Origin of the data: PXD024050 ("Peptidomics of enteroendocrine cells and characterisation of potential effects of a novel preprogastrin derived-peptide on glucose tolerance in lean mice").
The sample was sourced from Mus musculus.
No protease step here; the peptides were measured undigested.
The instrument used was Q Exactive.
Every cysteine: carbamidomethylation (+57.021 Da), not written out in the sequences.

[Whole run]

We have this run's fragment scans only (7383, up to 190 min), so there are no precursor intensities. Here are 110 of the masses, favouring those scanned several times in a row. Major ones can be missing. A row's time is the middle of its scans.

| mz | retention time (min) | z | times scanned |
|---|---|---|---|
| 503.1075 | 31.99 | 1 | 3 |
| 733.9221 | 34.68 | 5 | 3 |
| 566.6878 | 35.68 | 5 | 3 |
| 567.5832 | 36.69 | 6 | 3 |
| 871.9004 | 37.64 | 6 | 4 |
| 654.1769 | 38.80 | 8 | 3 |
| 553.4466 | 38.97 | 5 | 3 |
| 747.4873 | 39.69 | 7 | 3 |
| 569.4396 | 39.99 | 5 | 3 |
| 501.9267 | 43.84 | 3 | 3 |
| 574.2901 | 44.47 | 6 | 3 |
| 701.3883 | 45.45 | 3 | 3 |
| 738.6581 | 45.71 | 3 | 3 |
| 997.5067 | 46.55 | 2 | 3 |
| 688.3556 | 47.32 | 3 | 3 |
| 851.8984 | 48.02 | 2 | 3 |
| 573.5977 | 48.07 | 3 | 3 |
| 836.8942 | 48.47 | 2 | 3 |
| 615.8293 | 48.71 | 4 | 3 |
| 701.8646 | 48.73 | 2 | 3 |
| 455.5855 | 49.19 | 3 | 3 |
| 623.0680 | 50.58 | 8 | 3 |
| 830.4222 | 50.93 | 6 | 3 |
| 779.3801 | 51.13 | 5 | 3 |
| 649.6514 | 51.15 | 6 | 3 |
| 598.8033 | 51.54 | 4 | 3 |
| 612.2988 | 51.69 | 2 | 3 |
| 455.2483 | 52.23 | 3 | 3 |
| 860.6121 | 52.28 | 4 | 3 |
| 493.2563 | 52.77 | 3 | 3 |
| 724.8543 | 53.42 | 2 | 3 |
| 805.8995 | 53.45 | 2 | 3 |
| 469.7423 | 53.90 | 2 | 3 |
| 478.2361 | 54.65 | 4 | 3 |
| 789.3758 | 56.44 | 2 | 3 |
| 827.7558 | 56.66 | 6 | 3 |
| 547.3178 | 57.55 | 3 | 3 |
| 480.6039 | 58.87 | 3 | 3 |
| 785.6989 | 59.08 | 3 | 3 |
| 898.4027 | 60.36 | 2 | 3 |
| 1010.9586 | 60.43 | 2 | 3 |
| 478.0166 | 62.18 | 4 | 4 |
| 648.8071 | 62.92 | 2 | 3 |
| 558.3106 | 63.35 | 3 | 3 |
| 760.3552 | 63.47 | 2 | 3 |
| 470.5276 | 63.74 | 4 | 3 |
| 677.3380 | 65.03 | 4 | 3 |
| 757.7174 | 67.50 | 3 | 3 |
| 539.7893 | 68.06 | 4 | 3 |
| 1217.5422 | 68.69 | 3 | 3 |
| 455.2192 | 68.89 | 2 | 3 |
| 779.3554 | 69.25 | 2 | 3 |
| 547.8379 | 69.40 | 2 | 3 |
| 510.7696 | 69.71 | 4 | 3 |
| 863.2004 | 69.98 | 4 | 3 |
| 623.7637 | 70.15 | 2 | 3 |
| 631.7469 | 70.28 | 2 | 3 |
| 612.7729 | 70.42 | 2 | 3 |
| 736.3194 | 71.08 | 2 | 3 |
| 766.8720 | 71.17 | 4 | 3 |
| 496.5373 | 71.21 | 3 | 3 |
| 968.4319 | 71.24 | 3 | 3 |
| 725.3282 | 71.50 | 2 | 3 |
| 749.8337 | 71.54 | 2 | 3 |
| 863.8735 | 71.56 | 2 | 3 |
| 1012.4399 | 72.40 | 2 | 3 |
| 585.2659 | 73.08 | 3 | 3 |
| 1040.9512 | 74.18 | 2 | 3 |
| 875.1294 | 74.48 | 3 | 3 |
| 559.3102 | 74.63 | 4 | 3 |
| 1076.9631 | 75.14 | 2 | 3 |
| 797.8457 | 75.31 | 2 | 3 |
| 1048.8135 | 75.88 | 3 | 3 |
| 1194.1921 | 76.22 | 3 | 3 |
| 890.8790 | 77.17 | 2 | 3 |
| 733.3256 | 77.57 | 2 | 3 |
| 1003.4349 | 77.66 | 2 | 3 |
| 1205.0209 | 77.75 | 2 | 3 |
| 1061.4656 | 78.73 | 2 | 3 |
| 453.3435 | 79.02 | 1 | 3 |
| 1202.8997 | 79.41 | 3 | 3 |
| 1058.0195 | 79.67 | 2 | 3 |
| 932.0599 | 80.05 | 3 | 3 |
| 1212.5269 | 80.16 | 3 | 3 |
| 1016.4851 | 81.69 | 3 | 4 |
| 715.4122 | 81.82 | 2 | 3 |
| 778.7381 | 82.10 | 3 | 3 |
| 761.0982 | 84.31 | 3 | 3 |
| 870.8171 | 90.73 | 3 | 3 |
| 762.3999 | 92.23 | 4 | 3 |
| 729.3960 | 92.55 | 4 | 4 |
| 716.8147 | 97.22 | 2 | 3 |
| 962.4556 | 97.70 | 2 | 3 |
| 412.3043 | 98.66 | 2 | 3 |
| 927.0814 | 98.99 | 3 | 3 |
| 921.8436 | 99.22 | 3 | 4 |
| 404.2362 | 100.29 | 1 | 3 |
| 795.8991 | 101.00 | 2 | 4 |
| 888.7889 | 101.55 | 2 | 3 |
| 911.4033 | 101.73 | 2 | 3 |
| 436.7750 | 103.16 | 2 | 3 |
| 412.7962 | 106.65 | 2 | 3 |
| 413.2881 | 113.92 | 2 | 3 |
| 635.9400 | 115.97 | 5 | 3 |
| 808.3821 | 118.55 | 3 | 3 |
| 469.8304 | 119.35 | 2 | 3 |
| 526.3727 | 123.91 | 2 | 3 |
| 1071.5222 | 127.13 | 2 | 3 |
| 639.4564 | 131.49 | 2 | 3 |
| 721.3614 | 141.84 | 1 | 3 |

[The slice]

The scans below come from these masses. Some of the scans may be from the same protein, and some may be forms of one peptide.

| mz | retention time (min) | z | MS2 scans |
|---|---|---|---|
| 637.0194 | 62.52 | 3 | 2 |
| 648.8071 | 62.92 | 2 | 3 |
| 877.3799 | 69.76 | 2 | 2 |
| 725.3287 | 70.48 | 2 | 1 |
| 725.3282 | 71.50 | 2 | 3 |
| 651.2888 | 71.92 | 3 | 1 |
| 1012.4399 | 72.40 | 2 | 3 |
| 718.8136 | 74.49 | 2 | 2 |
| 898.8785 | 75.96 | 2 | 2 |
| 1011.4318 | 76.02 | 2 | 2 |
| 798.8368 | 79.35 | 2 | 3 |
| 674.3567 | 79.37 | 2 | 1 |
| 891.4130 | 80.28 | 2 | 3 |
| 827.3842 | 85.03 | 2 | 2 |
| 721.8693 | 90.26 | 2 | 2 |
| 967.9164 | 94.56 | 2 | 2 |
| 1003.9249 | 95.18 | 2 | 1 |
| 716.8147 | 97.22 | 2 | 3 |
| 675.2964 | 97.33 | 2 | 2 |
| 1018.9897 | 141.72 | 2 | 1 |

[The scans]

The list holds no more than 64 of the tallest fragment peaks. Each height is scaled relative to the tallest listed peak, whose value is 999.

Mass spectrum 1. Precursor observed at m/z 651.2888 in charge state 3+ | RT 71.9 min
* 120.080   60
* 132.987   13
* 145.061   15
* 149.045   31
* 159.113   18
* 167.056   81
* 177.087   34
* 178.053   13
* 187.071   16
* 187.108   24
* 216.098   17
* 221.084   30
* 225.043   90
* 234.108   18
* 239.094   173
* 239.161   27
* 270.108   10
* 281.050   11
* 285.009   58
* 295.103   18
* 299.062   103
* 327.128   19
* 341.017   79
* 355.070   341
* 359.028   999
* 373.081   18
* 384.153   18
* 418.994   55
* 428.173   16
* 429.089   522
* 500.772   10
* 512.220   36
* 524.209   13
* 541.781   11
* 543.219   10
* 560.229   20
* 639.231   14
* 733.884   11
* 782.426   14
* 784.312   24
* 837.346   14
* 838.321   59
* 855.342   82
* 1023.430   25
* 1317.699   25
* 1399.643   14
Proposed peptides:
#1 QPGEEDQAVSVSFGGTEGSA: uncertain
Peak annotations: [(177.087, "y2"), (234.108, "y3"), (784.312, "b7"), (855.342, "b8"), (216.098, "y3-H2O"), (560.229, "y7-H2O"), (524.209, "b5-NH3"), (639.231, "b6-NH3"), (837.346, "b8-H2O"), (838.321, "b8-NH3"), (1023.430, "b10-H2O"), (120.080, "imm(F)")]

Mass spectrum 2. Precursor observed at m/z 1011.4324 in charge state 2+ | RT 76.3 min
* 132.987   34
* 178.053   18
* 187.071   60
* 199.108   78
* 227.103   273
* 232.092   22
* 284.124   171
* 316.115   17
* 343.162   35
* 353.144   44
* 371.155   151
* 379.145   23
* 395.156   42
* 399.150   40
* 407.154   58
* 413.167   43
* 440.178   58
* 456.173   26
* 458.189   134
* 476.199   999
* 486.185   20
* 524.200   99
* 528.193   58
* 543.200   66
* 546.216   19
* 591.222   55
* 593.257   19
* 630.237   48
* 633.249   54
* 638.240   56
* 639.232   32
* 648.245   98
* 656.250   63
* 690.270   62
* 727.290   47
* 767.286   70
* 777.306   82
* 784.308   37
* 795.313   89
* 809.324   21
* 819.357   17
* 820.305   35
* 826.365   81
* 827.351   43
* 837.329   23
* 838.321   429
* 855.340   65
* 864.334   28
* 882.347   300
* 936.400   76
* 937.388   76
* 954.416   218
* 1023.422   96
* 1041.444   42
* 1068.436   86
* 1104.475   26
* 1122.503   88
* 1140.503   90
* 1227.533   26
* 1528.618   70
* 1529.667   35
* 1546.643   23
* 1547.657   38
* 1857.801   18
Proposed peptides:
#1 QPGEEDQAVSVSFGDPEGSS: secure
Peak annotations: [(379.145, "y4"), (476.199, "y5"), (591.222, "y6"), (648.245, "y7"), (795.313, "y8"), (882.347, "y9"), (1068.436, "y11"), (656.250, "b6"), (784.308, "b7"), (855.340, "b8"), (954.416, "b9"), (1041.444, "b10"), (1140.503, "b11"), (1227.533, "b12"), (1546.643, "b15"), (232.092, "y3-H2O"), (458.189, "y5-H2O"), (630.237, "y7-H2O"), (777.306, "y8-H2O"), (864.334, "y9-H2O"), (395.156, "b4-NH3"), (524.200, "b5-NH3"), (638.240, "b6-H2O"), (639.232, "b6-NH3"), (767.286, "b7-NH3"), (837.329, "b8-H2O"), (838.321, "b8-NH3"), (936.400, "b9-H2O"), (937.388, "b9-NH3"), (1023.422, "b10-H2O"), (1122.503, "b11-H2O"), (827.351, "a8"), (187.071, "internal GE"), (199.108, "internal PE-CO"), (227.103, "internal PE"), (284.124, "internal PGE"), (316.115, "internal GEE"), (371.155, "internal PEGS"), (399.150, "internal GDPE"), (407.154, "internal SFGD"), (413.167, "internal PGEE"), (528.193, "internal PGEED"), (1547.657, "b15+i")]

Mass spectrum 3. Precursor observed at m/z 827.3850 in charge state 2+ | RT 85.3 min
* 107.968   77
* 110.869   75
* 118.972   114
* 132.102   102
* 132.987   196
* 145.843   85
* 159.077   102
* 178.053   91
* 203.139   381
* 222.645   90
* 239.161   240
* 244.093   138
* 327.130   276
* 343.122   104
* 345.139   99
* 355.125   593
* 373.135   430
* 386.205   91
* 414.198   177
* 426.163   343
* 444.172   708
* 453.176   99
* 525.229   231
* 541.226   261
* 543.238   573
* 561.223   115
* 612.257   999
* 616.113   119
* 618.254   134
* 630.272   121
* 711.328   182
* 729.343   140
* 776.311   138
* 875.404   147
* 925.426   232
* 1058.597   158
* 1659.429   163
Proposed peptides:
#1 EDQAVSVSFGGTEGSAL: probable
Peak annotations: [(132.102, "y1"), (203.139, "y2"), (925.426, "y10"), (373.135, "b3"), (444.172, "b4"), (543.238, "b5"), (630.272, "b6"), (729.343, "b7"), (355.125, "b3-H2O"), (426.163, "b4-H2O"), (525.229, "b5-H2O"), (612.257, "b6-H2O"), (711.328, "b7-H2O"), (345.139, "a3"), (159.077, "internal GT"), (244.093, "internal DQ"), (386.205, "internal QAVS"), (414.198, "internal DQAV")]

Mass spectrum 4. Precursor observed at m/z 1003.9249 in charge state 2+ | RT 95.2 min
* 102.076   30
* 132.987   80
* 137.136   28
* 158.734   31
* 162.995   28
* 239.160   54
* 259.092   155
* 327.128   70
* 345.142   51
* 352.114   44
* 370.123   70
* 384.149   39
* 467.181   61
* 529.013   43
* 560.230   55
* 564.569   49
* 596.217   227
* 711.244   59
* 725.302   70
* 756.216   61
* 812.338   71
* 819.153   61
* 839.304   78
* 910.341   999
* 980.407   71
Proposed peptides:
#1 [Gln->pyro-Glu]-QPEEEDQAVSVSFGGTEGSA: probable
Peak annotations: [(725.302, "y8"), (812.338, "y9"), (467.181, "b4"), (596.217, "b5"), (711.244, "b6"), (839.304, "b7"), (910.341, "b8"), (345.142, "y4-H2O"), (560.230, "y7-H2O"), (259.092, "internal EE")]

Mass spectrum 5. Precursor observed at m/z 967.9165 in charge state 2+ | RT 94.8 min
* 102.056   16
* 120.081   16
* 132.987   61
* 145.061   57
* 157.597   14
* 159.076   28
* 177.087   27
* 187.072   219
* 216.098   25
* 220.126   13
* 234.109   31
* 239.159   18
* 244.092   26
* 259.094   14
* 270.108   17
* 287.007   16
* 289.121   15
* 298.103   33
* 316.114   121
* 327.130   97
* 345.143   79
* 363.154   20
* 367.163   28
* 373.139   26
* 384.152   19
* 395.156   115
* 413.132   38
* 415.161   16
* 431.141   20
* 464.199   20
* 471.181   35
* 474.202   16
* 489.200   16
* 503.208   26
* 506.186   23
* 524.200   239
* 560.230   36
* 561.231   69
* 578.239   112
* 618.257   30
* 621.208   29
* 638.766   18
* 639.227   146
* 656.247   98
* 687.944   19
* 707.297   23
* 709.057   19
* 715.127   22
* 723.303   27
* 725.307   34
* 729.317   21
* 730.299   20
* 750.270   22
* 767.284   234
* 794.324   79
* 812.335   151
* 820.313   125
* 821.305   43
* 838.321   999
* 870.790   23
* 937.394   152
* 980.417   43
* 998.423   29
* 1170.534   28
Proposed peptides:
#1 [Gln->pyro-Glu]-QPGEEDQAVSVSFGGTEGSA: secure
Peak annotations: [(177.087, "y2"), (234.109, "y3"), (363.154, "y4"), (464.199, "y5"), (578.239, "y7"), (725.307, "y8"), (812.335, "y9"), (395.156, "b4"), (524.200, "b5"), (639.227, "b6"), (767.284, "b7"), (838.321, "b8"), (937.394, "b9"), (159.076, "y2-H2O"), (216.098, "y3-H2O"), (345.143, "y4-H2O"), (503.208, "y6-H2O"), (560.230, "y7-H2O"), (707.297, "y8-H2O"), (794.324, "y9-H2O"), (506.186, "b5-H2O"), (621.208, "b6-H2O"), (820.313, "b8-H2O"), (367.163, "a4"), (145.061, "internal GS"), (187.072, "internal GE"), (244.092, "internal DQ"), (259.094, "internal EE"), (298.103, "internal GEE-H2O"), (316.114, "internal GEE"), (431.141, "internal GEED"), (656.247, "internal PGEEDQ"), (102.056, "imm(E)"), (120.081, "imm(F)")]

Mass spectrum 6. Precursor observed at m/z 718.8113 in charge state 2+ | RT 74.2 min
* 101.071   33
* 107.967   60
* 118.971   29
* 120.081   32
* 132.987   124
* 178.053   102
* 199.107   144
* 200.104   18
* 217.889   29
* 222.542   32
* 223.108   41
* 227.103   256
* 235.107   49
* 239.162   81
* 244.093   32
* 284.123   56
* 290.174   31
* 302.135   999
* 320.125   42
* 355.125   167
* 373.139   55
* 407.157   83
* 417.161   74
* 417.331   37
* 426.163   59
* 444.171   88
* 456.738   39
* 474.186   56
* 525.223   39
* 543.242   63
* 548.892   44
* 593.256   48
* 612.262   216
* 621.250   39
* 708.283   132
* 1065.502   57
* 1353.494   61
Proposed peptides:
#1 EDQAVSVSFGDPEG: secure
Peak annotations: [(302.135, "y3"), (417.161, "y4"), (474.186, "y5"), (621.250, "y6"), (708.283, "y7"), (373.139, "b3"), (444.171, "b4"), (543.242, "b5"), (284.123, "y3-H2O"), (355.125, "b3-H2O"), (426.163, "b4-H2O"), (525.223, "b5-H2O"), (612.262, "b6-H2O"), (199.107, "internal PE-CO"), (200.104, "internal QA"), (227.103, "internal PE"), (235.107, "internal SF"), (244.093, "internal DQ"), (320.125, "internal FGD"), (407.157, "internal SFGD"), (101.071, "imm(Q)"), (120.081, "imm(F)")]

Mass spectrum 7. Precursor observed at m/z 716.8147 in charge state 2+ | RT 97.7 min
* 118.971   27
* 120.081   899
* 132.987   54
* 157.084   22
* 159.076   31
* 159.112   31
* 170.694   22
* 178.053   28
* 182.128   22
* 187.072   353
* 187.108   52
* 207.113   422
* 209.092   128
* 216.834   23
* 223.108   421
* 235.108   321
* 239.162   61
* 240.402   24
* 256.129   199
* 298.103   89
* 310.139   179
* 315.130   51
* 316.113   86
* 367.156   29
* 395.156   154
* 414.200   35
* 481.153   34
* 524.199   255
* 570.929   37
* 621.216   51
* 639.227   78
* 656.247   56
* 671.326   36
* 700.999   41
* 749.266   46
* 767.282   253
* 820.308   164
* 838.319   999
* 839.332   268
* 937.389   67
Compared with scan 5, the neutral mass is about 502.20 Da lighter. Shared peaks include that scan's b4, b5, b6, b7, b8 and b9. Shifted by that mass: that scan's y8 to 223.108 (y2 here), y9 to 310.139 (y3 here).
Proposed peptides:
#1 [Gln->pyro-Glu]-QPGEEDQAVSVSFG: secure
Peak annotations: [(223.108, "y2"), (310.139, "y3"), (209.092, "b2"), (395.156, "b4"), (524.199, "b5"), (639.227, "b6"), (767.282, "b7"), (838.319, "b8"), (937.389, "b9"), (621.216, "b6-H2O"), (749.266, "b7-H2O"), (820.308, "b8-H2O"), (159.076, "internal GE-CO"), (159.112, "internal VS-CO"), (187.072, "internal GE"), (187.108, "internal VS"), (207.113, "internal SF-CO"), (235.108, "internal SF"), (298.103, "internal GEE-H2O"), (315.130, "internal DQA"), (316.113, "internal GEE"), (414.200, "internal DQAV"), (656.247, "internal PGEEDQ"), (120.081, "imm(F)")]

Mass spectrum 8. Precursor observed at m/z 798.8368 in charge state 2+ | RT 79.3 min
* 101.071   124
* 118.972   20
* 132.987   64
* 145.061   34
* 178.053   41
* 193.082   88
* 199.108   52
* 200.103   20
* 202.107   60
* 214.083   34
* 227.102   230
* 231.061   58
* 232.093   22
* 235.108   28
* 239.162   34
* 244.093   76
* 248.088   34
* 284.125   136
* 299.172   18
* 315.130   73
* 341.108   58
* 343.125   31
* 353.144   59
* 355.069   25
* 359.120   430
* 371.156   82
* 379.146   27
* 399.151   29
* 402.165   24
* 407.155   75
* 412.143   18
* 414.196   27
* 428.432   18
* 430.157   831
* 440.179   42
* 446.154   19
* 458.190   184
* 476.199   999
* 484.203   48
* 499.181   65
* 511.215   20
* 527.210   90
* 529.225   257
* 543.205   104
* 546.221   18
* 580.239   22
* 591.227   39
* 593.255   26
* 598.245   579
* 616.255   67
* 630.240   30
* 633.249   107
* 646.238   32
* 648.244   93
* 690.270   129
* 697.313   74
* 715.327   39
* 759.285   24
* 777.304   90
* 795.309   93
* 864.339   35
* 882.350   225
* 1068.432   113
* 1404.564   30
Proposed peptides:
#1 DDQAVSVSFGDPEGSS: secure
Peak annotations: [(193.082, "y2"), (379.146, "y4"), (476.199, "y5"), (591.227, "y6"), (648.244, "y7"), (795.309, "y8"), (882.350, "y9"), (1068.432, "y11"), (231.061, "b2"), (359.120, "b3"), (430.157, "b4"), (529.225, "b5"), (616.255, "b6"), (715.327, "b7"), (232.093, "y3-H2O"), (458.190, "y5-H2O"), (630.240, "y7-H2O"), (777.304, "y8-H2O"), (864.339, "y9-H2O"), (341.108, "b3-H2O"), (412.143, "b4-H2O"), (511.215, "b5-H2O"), (598.245, "b6-H2O"), (697.313, "b7-H2O"), (402.165, "a4"), (145.061, "internal GS"), (199.108, "internal PE-CO"), (200.103, "internal QA"), (227.102, "internal PE"), (235.108, "internal SF"), (244.093, "internal DQ"), (284.125, "internal PEG"), (299.172, "internal QAV"), (315.130, "internal DQA"), (371.156, "internal PEGS"), (399.151, "internal GDPE"), (407.155, "internal SFGD"), (414.196, "internal DQAV"), (101.071, "imm(Q)")]

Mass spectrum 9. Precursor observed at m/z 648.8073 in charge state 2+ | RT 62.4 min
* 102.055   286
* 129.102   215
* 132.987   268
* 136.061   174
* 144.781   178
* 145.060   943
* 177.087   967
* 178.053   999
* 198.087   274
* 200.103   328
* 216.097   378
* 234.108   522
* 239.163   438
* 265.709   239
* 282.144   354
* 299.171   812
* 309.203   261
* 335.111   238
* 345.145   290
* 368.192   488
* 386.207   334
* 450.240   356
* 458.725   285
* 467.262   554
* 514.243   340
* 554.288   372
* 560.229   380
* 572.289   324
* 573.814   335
Relative to scan 5, this peptide measures about 638.22 Da lighter. The peaks in common include that scan's y2 and y3. Shifted by that mass: scan 5's b8 to 200.103 (b2 here), b9 to 299.171 (b3 here).
Proposed peptides:
#1 QAVSVSFGGTEGSA: probable
Peak annotations: [(177.087, "y2"), (234.108, "y3"), (200.103, "b2"), (299.171, "b3"), (386.207, "b4"), (216.097, "y3-H2O"), (560.229, "y7-H2O"), (282.144, "b3-NH3"), (368.192, "b4-H2O"), (467.262, "b5-H2O"), (554.288, "b6-H2O"), (145.060, "internal GS"), (102.055, "imm(E)")]

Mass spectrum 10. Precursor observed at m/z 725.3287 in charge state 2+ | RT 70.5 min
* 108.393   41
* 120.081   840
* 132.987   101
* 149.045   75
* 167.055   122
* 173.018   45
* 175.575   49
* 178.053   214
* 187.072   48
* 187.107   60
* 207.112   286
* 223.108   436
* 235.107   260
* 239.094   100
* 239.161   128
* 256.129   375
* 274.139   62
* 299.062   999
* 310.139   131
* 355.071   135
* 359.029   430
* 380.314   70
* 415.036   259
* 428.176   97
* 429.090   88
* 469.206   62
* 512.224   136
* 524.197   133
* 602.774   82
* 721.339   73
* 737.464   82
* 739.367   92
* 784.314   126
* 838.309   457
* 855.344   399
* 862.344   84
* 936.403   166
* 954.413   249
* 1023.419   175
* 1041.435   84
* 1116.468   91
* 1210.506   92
Relative to scan 7, this peptide measures about 17.03 Da heavier. The peaks in common include that scan's y2 and y3. Moved by the same mass: scan 7's b7 to 784.314, b8 to 855.344, b9 to 954.413.
Proposed peptides:
#1 QPGEEDQAVSVSFG: probable
Peak annotations: [(223.108, "y2"), (310.139, "y3"), (784.314, "b7"), (855.344, "b8"), (954.413, "b9"), (1041.435, "b10"), (524.197, "b5-NH3"), (838.309, "b8-NH3"), (936.403, "b9-H2O"), (1210.506, "b12-NH3"), (187.072, "internal GE"), (187.107, "internal VS"), (207.112, "internal SF-CO"), (235.107, "internal SF"), (256.129, "internal SVS-H2O"), (274.139, "internal SVS"), (120.081, "imm(F)")]

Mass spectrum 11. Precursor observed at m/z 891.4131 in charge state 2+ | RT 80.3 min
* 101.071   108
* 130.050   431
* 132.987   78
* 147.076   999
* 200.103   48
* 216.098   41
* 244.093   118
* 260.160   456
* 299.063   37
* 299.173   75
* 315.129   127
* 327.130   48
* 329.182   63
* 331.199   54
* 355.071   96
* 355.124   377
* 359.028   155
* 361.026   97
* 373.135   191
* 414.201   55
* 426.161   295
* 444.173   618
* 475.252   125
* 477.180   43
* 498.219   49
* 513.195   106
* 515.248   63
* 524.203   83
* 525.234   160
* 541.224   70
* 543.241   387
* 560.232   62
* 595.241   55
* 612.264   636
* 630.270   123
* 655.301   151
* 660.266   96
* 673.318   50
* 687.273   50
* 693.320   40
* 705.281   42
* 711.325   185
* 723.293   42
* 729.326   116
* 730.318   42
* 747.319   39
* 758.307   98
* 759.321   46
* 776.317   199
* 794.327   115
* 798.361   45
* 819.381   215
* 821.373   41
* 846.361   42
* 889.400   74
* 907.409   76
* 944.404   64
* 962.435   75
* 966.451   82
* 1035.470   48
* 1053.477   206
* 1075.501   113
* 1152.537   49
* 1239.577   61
Relative to scan 3, this peptide measures about 128.06 Da heavier. The peaks in common include that scan's b3, b4, b5 and b6. Moved by the same mass: that scan's y1 to 260.160 (y2 here), y2 to 331.199 (y3 here), y10 to 1053.477 (y11 here).
Proposed peptides:
#1 EDQAVSVSFGGTEGSALQ: secure
Peak annotations: [(147.076, "y1"), (260.160, "y2"), (331.199, "y3"), (475.252, "y5"), (819.381, "y9"), (966.451, "y10"), (1053.477, "y11"), (1152.537, "y12"), (1239.577, "y13"), (373.135, "b3"), (444.173, "b4"), (543.241, "b5"), (630.270, "b6"), (130.050, "y1-NH3"), (1035.470, "y11-H2O"), (355.124, "b3-H2O"), (426.161, "b4-H2O"), (525.234, "b5-H2O"), (612.264, "b6-H2O"), (711.325, "b7-H2O"), (798.361, "b8-H2O"), (515.248, "a5"), (200.103, "internal QA"), (216.098, "internal GGT"), (244.093, "internal DQ"), (299.173, "internal QAV"), (315.129, "internal DQA"), (329.182, "internal GSAL"), (414.201, "internal DQAV"), (101.071, "imm(Q)")]

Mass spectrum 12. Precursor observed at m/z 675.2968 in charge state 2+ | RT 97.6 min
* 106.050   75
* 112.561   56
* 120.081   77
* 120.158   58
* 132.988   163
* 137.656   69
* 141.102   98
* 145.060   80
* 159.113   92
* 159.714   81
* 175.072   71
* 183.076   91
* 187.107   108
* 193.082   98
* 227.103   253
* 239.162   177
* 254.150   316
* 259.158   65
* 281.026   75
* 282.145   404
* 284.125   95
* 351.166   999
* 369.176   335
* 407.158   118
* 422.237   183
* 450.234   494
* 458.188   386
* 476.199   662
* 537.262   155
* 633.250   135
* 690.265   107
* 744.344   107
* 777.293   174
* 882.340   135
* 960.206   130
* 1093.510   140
Against scan 8, this peptide measures about 247.08 Da lighter. Shared peaks include scan 8's y2, y5 and y9. Moved by the same mass: that scan's b4 to 183.076 (b2 here), b5 to 282.145 (b3 here), b6 to 369.176 (b4 here).
Proposed peptides:
#1 [Gln->pyro-Glu]-QAVSVSFGDPEGSS: secure
Peak annotations: [(106.050, "y1"), (193.082, "y2"), (476.199, "y5"), (882.340, "y9"), (183.076, "b2"), (282.145, "b3"), (369.176, "b4"), (175.072, "y2-H2O"), (458.188, "y5-H2O"), (351.166, "b4-H2O"), (450.234, "b5-H2O"), (537.262, "b6-H2O"), (254.150, "a3"), (145.060, "internal GS"), (159.113, "internal VS-CO"), (187.107, "internal VS"), (227.103, "internal PE"), (284.125, "internal PEG"), (407.158, "internal SFGD"), (120.081, "imm(F)")]

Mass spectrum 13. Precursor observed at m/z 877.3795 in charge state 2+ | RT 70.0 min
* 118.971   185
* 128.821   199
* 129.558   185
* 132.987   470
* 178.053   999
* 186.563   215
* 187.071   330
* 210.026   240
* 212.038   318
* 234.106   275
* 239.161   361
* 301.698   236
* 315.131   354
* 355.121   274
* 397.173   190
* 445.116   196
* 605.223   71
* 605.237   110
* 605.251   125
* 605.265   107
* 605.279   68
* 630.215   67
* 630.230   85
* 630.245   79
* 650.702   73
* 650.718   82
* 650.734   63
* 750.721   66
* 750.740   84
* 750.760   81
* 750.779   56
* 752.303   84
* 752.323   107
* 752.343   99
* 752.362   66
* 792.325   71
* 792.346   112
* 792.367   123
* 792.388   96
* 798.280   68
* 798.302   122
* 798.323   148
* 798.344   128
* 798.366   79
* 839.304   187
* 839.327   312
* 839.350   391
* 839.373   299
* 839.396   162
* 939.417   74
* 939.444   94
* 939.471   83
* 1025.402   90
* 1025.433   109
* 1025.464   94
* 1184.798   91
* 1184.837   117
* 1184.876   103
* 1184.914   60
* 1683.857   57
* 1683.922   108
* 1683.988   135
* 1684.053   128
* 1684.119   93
Proposed peptides:
#1 GEEDQAVSVSFGGQEGSA: probable
Peak annotations: [(234.106, "y3"), (605.251, "y7"), (752.323, "y8"), (839.350, "y9"), (1025.464, "y11"), (187.071, "b2"), (630.230, "b6"), (798.323, "b8-H2O")]

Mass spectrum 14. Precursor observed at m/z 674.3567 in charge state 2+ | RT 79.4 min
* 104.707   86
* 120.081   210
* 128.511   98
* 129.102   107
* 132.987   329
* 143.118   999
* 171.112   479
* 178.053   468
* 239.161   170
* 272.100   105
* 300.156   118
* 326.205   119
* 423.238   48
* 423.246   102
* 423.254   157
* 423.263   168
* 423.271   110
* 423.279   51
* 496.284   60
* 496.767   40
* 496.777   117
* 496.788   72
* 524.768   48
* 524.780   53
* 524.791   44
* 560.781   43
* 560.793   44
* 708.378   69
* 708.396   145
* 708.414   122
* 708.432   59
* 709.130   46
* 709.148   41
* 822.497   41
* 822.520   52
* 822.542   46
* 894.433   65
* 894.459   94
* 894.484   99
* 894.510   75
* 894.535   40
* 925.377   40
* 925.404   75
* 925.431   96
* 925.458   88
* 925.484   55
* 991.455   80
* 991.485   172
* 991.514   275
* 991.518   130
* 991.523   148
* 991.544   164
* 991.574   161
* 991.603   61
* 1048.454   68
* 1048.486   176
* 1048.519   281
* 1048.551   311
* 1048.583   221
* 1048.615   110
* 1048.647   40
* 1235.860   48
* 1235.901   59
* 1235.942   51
Proposed peptides:
#1 GLEGPWERPPPL: secure
Peak annotations: [(326.205, "y3"), (423.263, "y4"), (708.396, "y6"), (894.484, "y7"), (991.544, "y8"), (1048.551, "y9"), (524.780, "y9²⁺"), (171.112, "b2"), (300.156, "b3"), (925.458, "b8"), (143.118, "a2")]

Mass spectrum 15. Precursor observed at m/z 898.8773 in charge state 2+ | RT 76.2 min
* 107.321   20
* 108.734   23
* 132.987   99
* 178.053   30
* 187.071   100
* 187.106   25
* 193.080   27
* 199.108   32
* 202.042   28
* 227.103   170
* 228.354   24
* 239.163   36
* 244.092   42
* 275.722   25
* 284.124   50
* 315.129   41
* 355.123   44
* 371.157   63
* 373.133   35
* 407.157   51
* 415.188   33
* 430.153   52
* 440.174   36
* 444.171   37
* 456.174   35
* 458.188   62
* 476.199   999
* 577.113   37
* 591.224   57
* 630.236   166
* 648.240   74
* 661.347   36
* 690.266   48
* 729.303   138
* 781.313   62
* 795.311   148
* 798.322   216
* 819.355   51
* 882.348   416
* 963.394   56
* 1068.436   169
Against scan 2, the neutral mass is about 225.11 Da lighter. Shared peaks include scan 2's y5, y6, y7, y8, y9 and y11. Shifted by that mass: scan 2's b8 to 630.236 (b6 here), b9 to 729.303 (b7 here).
Proposed peptides:
#1 GEEDQAVSVSFGDPEGSS: secure
Peak annotations: [(193.080, "y2"), (476.199, "y5"), (591.224, "y6"), (648.240, "y7"), (795.311, "y8"), (882.348, "y9"), (1068.436, "y11"), (187.071, "b2"), (630.236, "b6"), (729.303, "b7"), (458.188, "y5-H2O"), (963.394, "y10-H2O"), (798.322, "b8-H2O"), (187.106, "internal VS"), (199.108, "internal PE-CO"), (227.103, "internal PE"), (244.092, "internal DQ"), (284.124, "internal PEG"), (315.129, "internal DQA"), (355.123, "internal EDQ-H2O"), (371.157, "internal PEGS"), (373.133, "internal EDQ"), (407.157, "internal SFGD"), (444.171, "internal EDQA")]

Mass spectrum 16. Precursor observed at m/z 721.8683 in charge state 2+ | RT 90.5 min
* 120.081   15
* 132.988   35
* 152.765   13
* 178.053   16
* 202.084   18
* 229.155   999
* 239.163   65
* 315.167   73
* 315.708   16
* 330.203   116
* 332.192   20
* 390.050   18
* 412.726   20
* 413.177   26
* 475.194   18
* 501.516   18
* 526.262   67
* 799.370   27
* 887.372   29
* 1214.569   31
Proposed peptides:
#1 NSLCPSGGNILTPL: probable
Peak annotations: [(229.155, "y2"), (330.203, "y3"), (202.084, "b2"), (315.167, "b3"), (475.194, "b4"), (887.372, "b9"), (1214.569, "b12"), (413.177, "internal PSGGN"), (526.262, "internal PSGGNI")]

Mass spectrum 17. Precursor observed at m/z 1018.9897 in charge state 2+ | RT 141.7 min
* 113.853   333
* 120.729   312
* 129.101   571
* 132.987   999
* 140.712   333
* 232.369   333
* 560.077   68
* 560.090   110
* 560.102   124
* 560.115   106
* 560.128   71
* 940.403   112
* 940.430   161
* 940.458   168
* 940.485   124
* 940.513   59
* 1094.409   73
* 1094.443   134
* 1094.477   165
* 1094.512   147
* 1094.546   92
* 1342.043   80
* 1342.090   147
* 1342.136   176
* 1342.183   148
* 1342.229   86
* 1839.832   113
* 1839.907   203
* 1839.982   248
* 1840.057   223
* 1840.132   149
Proposed peptides: unknown

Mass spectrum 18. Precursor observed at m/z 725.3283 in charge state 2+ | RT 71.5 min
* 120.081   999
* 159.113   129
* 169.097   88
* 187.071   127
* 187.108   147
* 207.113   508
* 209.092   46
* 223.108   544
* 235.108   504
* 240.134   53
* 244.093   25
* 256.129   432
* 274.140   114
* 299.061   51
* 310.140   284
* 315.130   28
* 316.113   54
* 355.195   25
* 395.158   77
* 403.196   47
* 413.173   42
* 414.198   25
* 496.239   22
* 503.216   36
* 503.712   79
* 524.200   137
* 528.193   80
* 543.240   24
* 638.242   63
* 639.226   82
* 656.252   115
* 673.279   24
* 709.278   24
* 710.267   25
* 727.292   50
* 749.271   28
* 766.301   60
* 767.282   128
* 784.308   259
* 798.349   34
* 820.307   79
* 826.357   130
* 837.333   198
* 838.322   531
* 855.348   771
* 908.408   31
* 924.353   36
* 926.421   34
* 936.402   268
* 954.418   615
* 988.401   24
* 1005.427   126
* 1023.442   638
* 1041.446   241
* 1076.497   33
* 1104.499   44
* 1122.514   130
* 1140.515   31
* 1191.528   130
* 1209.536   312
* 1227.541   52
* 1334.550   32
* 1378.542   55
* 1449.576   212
Same precursor as scan 10. Shared peaks include that scan's b7, b8, b9, b10, y2 and y3.
Proposed peptides:
#1 QPGEEDQAVSVSFG: secure
Peak annotations: [(223.108, "y2"), (310.140, "y3"), (496.239, "y5"), (656.252, "b6"), (784.308, "b7"), (855.348, "b8"), (954.418, "b9"), (1041.446, "b10"), (1140.515, "b11"), (1227.541, "b12"), (209.092, "b2-NH3"), (395.158, "b4-NH3"), (524.200, "b5-NH3"), (638.242, "b6-H2O"), (639.226, "b6-NH3"), (766.301, "b7-H2O"), (767.282, "b7-NH3"), (837.333, "b8-H2O"), (838.322, "b8-NH3"), (936.402, "b9-H2O"), (1023.442, "b10-H2O"), (1122.514, "b11-H2O"), (1209.536, "b12-H2O"), (926.421, "a9"), (159.113, "internal VS-CO"), (169.097, "internal VS-H2O"), (187.071, "internal GE"), (187.108, "internal VS"), (207.113, "internal SF-CO"), (235.108, "internal SF"), (244.093, "internal DQ"), (256.129, "internal SVS-H2O"), (274.140, "internal SVS"), (315.130, "internal DQA"), (316.113, "internal GEE"), (414.198, "internal DQAV"), (528.193, "internal PGEED"), (120.081, "imm(F)")]

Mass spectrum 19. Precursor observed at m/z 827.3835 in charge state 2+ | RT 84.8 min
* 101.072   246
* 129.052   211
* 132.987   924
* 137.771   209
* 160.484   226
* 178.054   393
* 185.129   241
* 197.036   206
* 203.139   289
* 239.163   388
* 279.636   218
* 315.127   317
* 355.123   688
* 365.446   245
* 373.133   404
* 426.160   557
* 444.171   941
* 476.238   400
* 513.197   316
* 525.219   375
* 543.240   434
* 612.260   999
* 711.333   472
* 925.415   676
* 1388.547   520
The same precursor as scan 3. Shared peaks include that scan's b3, b4, b5, y2 and y10.
Proposed peptides:
#1 EDQAVSVSFGGTEGSAL: probable
Peak annotations: [(203.139, "y2"), (476.238, "y5"), (925.415, "y10"), (373.133, "b3"), (444.171, "b4"), (543.240, "b5"), (185.129, "y2-H2O"), (355.123, "b3-H2O"), (426.160, "b4-H2O"), (612.260, "b6-H2O"), (711.333, "b7-H2O"), (315.127, "internal DQA"), (101.072, "imm(Q)")]

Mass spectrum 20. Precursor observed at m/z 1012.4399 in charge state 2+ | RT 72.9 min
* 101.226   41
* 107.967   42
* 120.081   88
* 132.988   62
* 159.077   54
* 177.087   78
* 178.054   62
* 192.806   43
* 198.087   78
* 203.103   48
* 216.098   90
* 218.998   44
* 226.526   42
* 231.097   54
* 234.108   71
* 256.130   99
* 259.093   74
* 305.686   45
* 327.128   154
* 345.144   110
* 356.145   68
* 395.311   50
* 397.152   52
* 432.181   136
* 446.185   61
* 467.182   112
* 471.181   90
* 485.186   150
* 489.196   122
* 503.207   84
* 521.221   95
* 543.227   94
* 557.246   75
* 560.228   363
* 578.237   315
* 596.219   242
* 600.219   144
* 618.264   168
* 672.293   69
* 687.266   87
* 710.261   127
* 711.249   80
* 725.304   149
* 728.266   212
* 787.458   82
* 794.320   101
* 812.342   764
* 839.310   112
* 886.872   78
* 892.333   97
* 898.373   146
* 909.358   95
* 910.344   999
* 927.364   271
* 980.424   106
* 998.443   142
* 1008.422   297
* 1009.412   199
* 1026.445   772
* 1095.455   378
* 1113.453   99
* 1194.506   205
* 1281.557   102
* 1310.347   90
Relative to scan 4, this peptide measures about 17.03 Da heavier. Shared peaks include scan 4's y8 and y9. Shifted by that mass: that scan's b6 to 728.266, b8 to 927.364.
Proposed peptides:
#1 QPEEEDQAVSVSFGGTEGSA: secure
Peak annotations: [(177.087, "y2"), (234.108, "y3"), (521.221, "y6"), (578.237, "y7"), (725.304, "y8"), (812.342, "y9"), (998.443, "y11"), (728.266, "b6"), (927.364, "b8"), (1026.445, "b9"), (1113.453, "b10"), (159.077, "y2-H2O"), (216.098, "y3-H2O"), (345.144, "y4-H2O"), (446.185, "y5-H2O"), (503.207, "y6-H2O"), (560.228, "y7-H2O"), (794.320, "y9-H2O"), (980.424, "y11-H2O"), (467.182, "b4-NH3"), (596.219, "b5-NH3"), (710.261, "b6-H2O"), (711.249, "b6-NH3"), (839.310, "b7-NH3"), (909.358, "b8-H2O"), (910.344, "b8-NH3"), (1008.422, "b9-H2O"), (1009.412, "b9-NH3"), (1095.455, "b10-H2O"), (1194.506, "b11-H2O"), (1281.557, "b12-H2O"), (203.103, "internal TE-CO"), (231.097, "internal TE"), (259.093, "internal EE"), (356.145, "internal PEE"), (485.186, "internal PEEE"), (120.081, "imm(F)")]

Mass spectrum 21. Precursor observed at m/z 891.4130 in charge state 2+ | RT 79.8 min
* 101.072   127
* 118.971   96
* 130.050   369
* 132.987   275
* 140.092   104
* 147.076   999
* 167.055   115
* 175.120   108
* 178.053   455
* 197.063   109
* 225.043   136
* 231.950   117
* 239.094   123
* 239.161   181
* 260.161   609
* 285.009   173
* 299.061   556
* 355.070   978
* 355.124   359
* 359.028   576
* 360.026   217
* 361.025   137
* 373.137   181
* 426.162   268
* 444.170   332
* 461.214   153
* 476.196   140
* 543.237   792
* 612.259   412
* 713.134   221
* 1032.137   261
The same precursor as scan 11. Recurring here: scan 11's b3, b4, b5, y1 and y2.
Proposed peptides:
#1 EDQAVSVSFGGTEGSALQ: probable
Peak annotations: [(147.076, "y1"), (260.161, "y2"), (373.137, "b3"), (444.170, "b4"), (543.237, "b5"), (130.050, "y1-NH3"), (355.124, "b3-H2O"), (426.162, "b4-H2O"), (612.259, "b6-H2O"), (101.072, "imm(Q)")]

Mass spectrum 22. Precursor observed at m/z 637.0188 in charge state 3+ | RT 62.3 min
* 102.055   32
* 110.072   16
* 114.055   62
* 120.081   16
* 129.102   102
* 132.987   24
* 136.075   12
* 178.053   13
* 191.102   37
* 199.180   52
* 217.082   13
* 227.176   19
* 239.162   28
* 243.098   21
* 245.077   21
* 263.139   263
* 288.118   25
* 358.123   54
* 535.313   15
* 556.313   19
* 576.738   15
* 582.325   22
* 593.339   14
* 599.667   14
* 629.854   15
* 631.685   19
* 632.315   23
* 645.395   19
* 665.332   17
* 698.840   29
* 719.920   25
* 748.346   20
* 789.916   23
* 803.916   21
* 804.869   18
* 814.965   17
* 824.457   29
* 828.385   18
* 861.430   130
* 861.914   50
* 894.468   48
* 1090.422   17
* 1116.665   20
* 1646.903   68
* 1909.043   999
Proposed peptides:
#1 [Acetyl]-AEDIKTKIKNYKTAPF: probable
Peak annotations: [(263.139, "y2"), (719.920, "y12²⁺"), (114.055, "b1"), (243.098, "b2"), (358.123, "b3"), (535.313, "b9²⁺"), (1646.903, "b14"), (814.965, "b14-H2O²⁺"), (1909.043, "precursor"), (102.055, "imm(E)"), (120.081, "imm(F)"), (136.075, "imm(Y)")]

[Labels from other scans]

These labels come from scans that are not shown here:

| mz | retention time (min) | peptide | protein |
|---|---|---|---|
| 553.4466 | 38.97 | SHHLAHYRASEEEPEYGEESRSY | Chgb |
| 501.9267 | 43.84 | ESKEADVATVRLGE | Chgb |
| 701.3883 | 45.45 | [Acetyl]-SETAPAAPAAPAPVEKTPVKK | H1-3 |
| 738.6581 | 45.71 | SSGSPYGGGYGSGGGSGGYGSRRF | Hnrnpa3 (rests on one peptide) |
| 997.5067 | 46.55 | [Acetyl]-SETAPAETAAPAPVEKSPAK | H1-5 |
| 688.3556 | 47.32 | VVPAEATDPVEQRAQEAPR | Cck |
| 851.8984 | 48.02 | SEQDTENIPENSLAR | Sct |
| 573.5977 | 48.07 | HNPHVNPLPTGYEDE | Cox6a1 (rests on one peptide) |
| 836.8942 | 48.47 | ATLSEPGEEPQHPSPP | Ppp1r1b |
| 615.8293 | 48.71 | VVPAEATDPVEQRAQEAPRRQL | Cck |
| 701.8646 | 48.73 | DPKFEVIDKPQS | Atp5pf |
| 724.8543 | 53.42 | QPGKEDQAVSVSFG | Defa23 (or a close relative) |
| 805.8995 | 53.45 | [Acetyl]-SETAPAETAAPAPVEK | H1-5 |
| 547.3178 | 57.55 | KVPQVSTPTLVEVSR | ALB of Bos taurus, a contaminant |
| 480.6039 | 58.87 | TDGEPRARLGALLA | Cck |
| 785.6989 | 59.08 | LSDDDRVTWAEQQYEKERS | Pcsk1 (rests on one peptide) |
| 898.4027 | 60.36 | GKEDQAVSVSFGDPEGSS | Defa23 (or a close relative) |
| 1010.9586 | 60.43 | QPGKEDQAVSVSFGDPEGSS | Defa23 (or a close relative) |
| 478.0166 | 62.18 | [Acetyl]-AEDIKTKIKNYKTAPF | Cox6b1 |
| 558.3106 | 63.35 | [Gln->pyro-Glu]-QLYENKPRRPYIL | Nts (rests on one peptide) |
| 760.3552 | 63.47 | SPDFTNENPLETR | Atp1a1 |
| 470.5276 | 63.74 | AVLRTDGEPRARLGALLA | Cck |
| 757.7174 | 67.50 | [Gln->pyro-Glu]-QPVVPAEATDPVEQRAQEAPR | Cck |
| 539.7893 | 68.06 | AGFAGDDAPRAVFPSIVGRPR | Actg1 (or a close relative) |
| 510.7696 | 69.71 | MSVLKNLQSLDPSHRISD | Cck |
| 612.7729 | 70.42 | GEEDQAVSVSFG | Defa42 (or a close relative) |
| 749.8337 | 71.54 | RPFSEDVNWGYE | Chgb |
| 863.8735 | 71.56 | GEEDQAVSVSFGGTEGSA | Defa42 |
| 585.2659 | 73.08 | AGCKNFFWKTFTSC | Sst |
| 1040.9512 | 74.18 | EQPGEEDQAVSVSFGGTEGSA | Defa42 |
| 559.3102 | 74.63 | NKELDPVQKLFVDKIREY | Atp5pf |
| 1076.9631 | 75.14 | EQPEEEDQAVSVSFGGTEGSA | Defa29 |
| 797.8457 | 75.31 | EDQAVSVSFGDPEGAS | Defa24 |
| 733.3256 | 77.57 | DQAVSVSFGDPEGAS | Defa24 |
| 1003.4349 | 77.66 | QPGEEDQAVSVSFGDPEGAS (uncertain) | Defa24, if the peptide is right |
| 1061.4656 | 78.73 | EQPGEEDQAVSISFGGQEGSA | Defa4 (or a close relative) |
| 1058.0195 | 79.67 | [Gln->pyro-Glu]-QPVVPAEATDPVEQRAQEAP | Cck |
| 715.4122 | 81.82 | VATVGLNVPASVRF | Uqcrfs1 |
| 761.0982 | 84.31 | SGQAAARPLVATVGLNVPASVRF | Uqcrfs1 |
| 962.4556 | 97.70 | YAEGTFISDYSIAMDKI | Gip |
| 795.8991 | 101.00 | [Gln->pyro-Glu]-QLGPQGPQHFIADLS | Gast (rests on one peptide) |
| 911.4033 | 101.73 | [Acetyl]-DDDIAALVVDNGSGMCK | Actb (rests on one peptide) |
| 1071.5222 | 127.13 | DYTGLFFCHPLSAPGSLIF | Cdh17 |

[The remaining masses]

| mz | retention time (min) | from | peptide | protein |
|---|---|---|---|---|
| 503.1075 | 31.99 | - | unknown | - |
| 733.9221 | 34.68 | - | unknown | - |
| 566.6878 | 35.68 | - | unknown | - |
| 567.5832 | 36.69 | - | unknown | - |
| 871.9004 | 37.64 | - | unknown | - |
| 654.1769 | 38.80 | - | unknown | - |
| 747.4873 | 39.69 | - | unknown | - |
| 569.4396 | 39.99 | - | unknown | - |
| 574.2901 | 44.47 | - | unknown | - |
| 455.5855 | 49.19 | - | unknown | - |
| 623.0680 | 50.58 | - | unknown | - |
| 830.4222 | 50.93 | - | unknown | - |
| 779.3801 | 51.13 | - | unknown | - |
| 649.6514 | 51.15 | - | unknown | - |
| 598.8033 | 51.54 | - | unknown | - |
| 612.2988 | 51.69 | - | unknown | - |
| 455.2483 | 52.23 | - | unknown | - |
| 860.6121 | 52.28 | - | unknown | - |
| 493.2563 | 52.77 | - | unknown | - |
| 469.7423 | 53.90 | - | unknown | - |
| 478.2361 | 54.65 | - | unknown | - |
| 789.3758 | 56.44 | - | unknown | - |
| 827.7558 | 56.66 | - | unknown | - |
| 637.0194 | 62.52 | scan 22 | [Acetyl]-AEDIKTKIKNYKTAPF | Cox6b1 |
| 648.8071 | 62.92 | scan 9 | QAVSVSFGGTEGSA | Defa42 |
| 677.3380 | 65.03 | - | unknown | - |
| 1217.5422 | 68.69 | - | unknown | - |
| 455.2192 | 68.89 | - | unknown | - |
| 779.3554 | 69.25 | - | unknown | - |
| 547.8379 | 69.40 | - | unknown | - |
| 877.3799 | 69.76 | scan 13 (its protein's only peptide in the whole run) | GEEDQAVSVSFGGQEGSA | Defa22 (rests on one peptide) |
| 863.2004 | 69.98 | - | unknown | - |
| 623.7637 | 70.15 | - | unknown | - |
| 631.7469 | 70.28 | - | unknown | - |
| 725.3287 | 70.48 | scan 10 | QPGEEDQAVSVSFG | Defa42 (or a close relative) |
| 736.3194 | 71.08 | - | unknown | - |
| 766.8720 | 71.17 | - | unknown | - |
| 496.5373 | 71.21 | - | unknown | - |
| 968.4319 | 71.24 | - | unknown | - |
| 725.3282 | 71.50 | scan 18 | QPGEEDQAVSVSFG | Defa42 (or a close relative) |
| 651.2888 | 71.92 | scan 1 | QPGEEDQAVSVSFGGTEGSA (uncertain) | Defa42, if the peptide is right |
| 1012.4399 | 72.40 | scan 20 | QPEEEDQAVSVSFGGTEGSA | Defa29 |
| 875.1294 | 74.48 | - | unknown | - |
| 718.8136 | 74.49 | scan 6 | EDQAVSVSFGDPEG | Defa9 (or a close relative) |
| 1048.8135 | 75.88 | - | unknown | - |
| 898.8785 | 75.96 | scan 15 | GEEDQAVSVSFGDPEGSS | Defa9 |
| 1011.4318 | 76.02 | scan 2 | QPGEEDQAVSVSFGDPEGSS | Defa9 |
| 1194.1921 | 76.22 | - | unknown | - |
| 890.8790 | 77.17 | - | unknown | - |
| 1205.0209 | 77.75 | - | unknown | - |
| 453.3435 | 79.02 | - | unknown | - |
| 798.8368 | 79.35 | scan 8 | DDQAVSVSFGDPEGSS | Defa7 (or a close relative) |
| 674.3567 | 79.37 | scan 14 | GLEGPWERPPPL | Ppp1r1b |
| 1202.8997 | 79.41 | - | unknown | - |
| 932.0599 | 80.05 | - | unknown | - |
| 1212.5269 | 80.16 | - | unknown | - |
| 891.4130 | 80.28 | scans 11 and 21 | EDQAVSVSFGGTEGSALQ | Defa42 |
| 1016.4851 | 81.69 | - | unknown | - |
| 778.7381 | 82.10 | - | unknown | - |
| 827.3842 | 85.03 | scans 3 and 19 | EDQAVSVSFGGTEGSAL | Defa42 |
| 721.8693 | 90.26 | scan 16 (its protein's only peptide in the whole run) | NSLCPSGGNILTPL | Cd81 (rests on one peptide) |
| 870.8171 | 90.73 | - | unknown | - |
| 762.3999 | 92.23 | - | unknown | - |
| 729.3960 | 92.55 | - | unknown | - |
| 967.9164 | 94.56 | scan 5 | [Gln->pyro-Glu]-QPGEEDQAVSVSFGGTEGSA | Defa42 |
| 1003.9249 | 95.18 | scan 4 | [Gln->pyro-Glu]-QPEEEDQAVSVSFGGTEGSA | Defa29 |
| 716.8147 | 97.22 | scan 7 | [Gln->pyro-Glu]-QPGEEDQAVSVSFG | Defa42 (or a close relative) |
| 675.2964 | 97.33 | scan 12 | [Gln->pyro-Glu]-QAVSVSFGDPEGSS | Defa9 (or a close relative) |
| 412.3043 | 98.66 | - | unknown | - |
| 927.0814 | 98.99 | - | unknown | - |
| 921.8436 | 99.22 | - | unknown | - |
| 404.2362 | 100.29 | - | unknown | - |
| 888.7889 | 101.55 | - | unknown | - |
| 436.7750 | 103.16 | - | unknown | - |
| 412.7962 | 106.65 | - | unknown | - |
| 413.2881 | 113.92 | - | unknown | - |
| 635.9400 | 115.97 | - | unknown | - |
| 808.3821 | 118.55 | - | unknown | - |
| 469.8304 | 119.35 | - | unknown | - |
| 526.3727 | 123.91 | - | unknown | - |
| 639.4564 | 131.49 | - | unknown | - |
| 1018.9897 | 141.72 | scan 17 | unknown | - |
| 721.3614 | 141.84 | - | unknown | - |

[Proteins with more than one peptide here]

- Scans 2, 6, 12 and 15: 4 peptides of Alpha-defensin 9 (Defa9, P50707). These scans cover residues 34-53 of its 93 residues. 2 of the peptides could also come from a close relative.
- Scans 3, 5, 7, 9, 10, 11, 18, 19 and 21: 5 peptides of Defensin, alpha, 42 (Defa42, D3YX03). These scans cover residues 34-55 of its 116 residues. 1 of the peptides could also come from a close relative. Scan 1 may belong here too.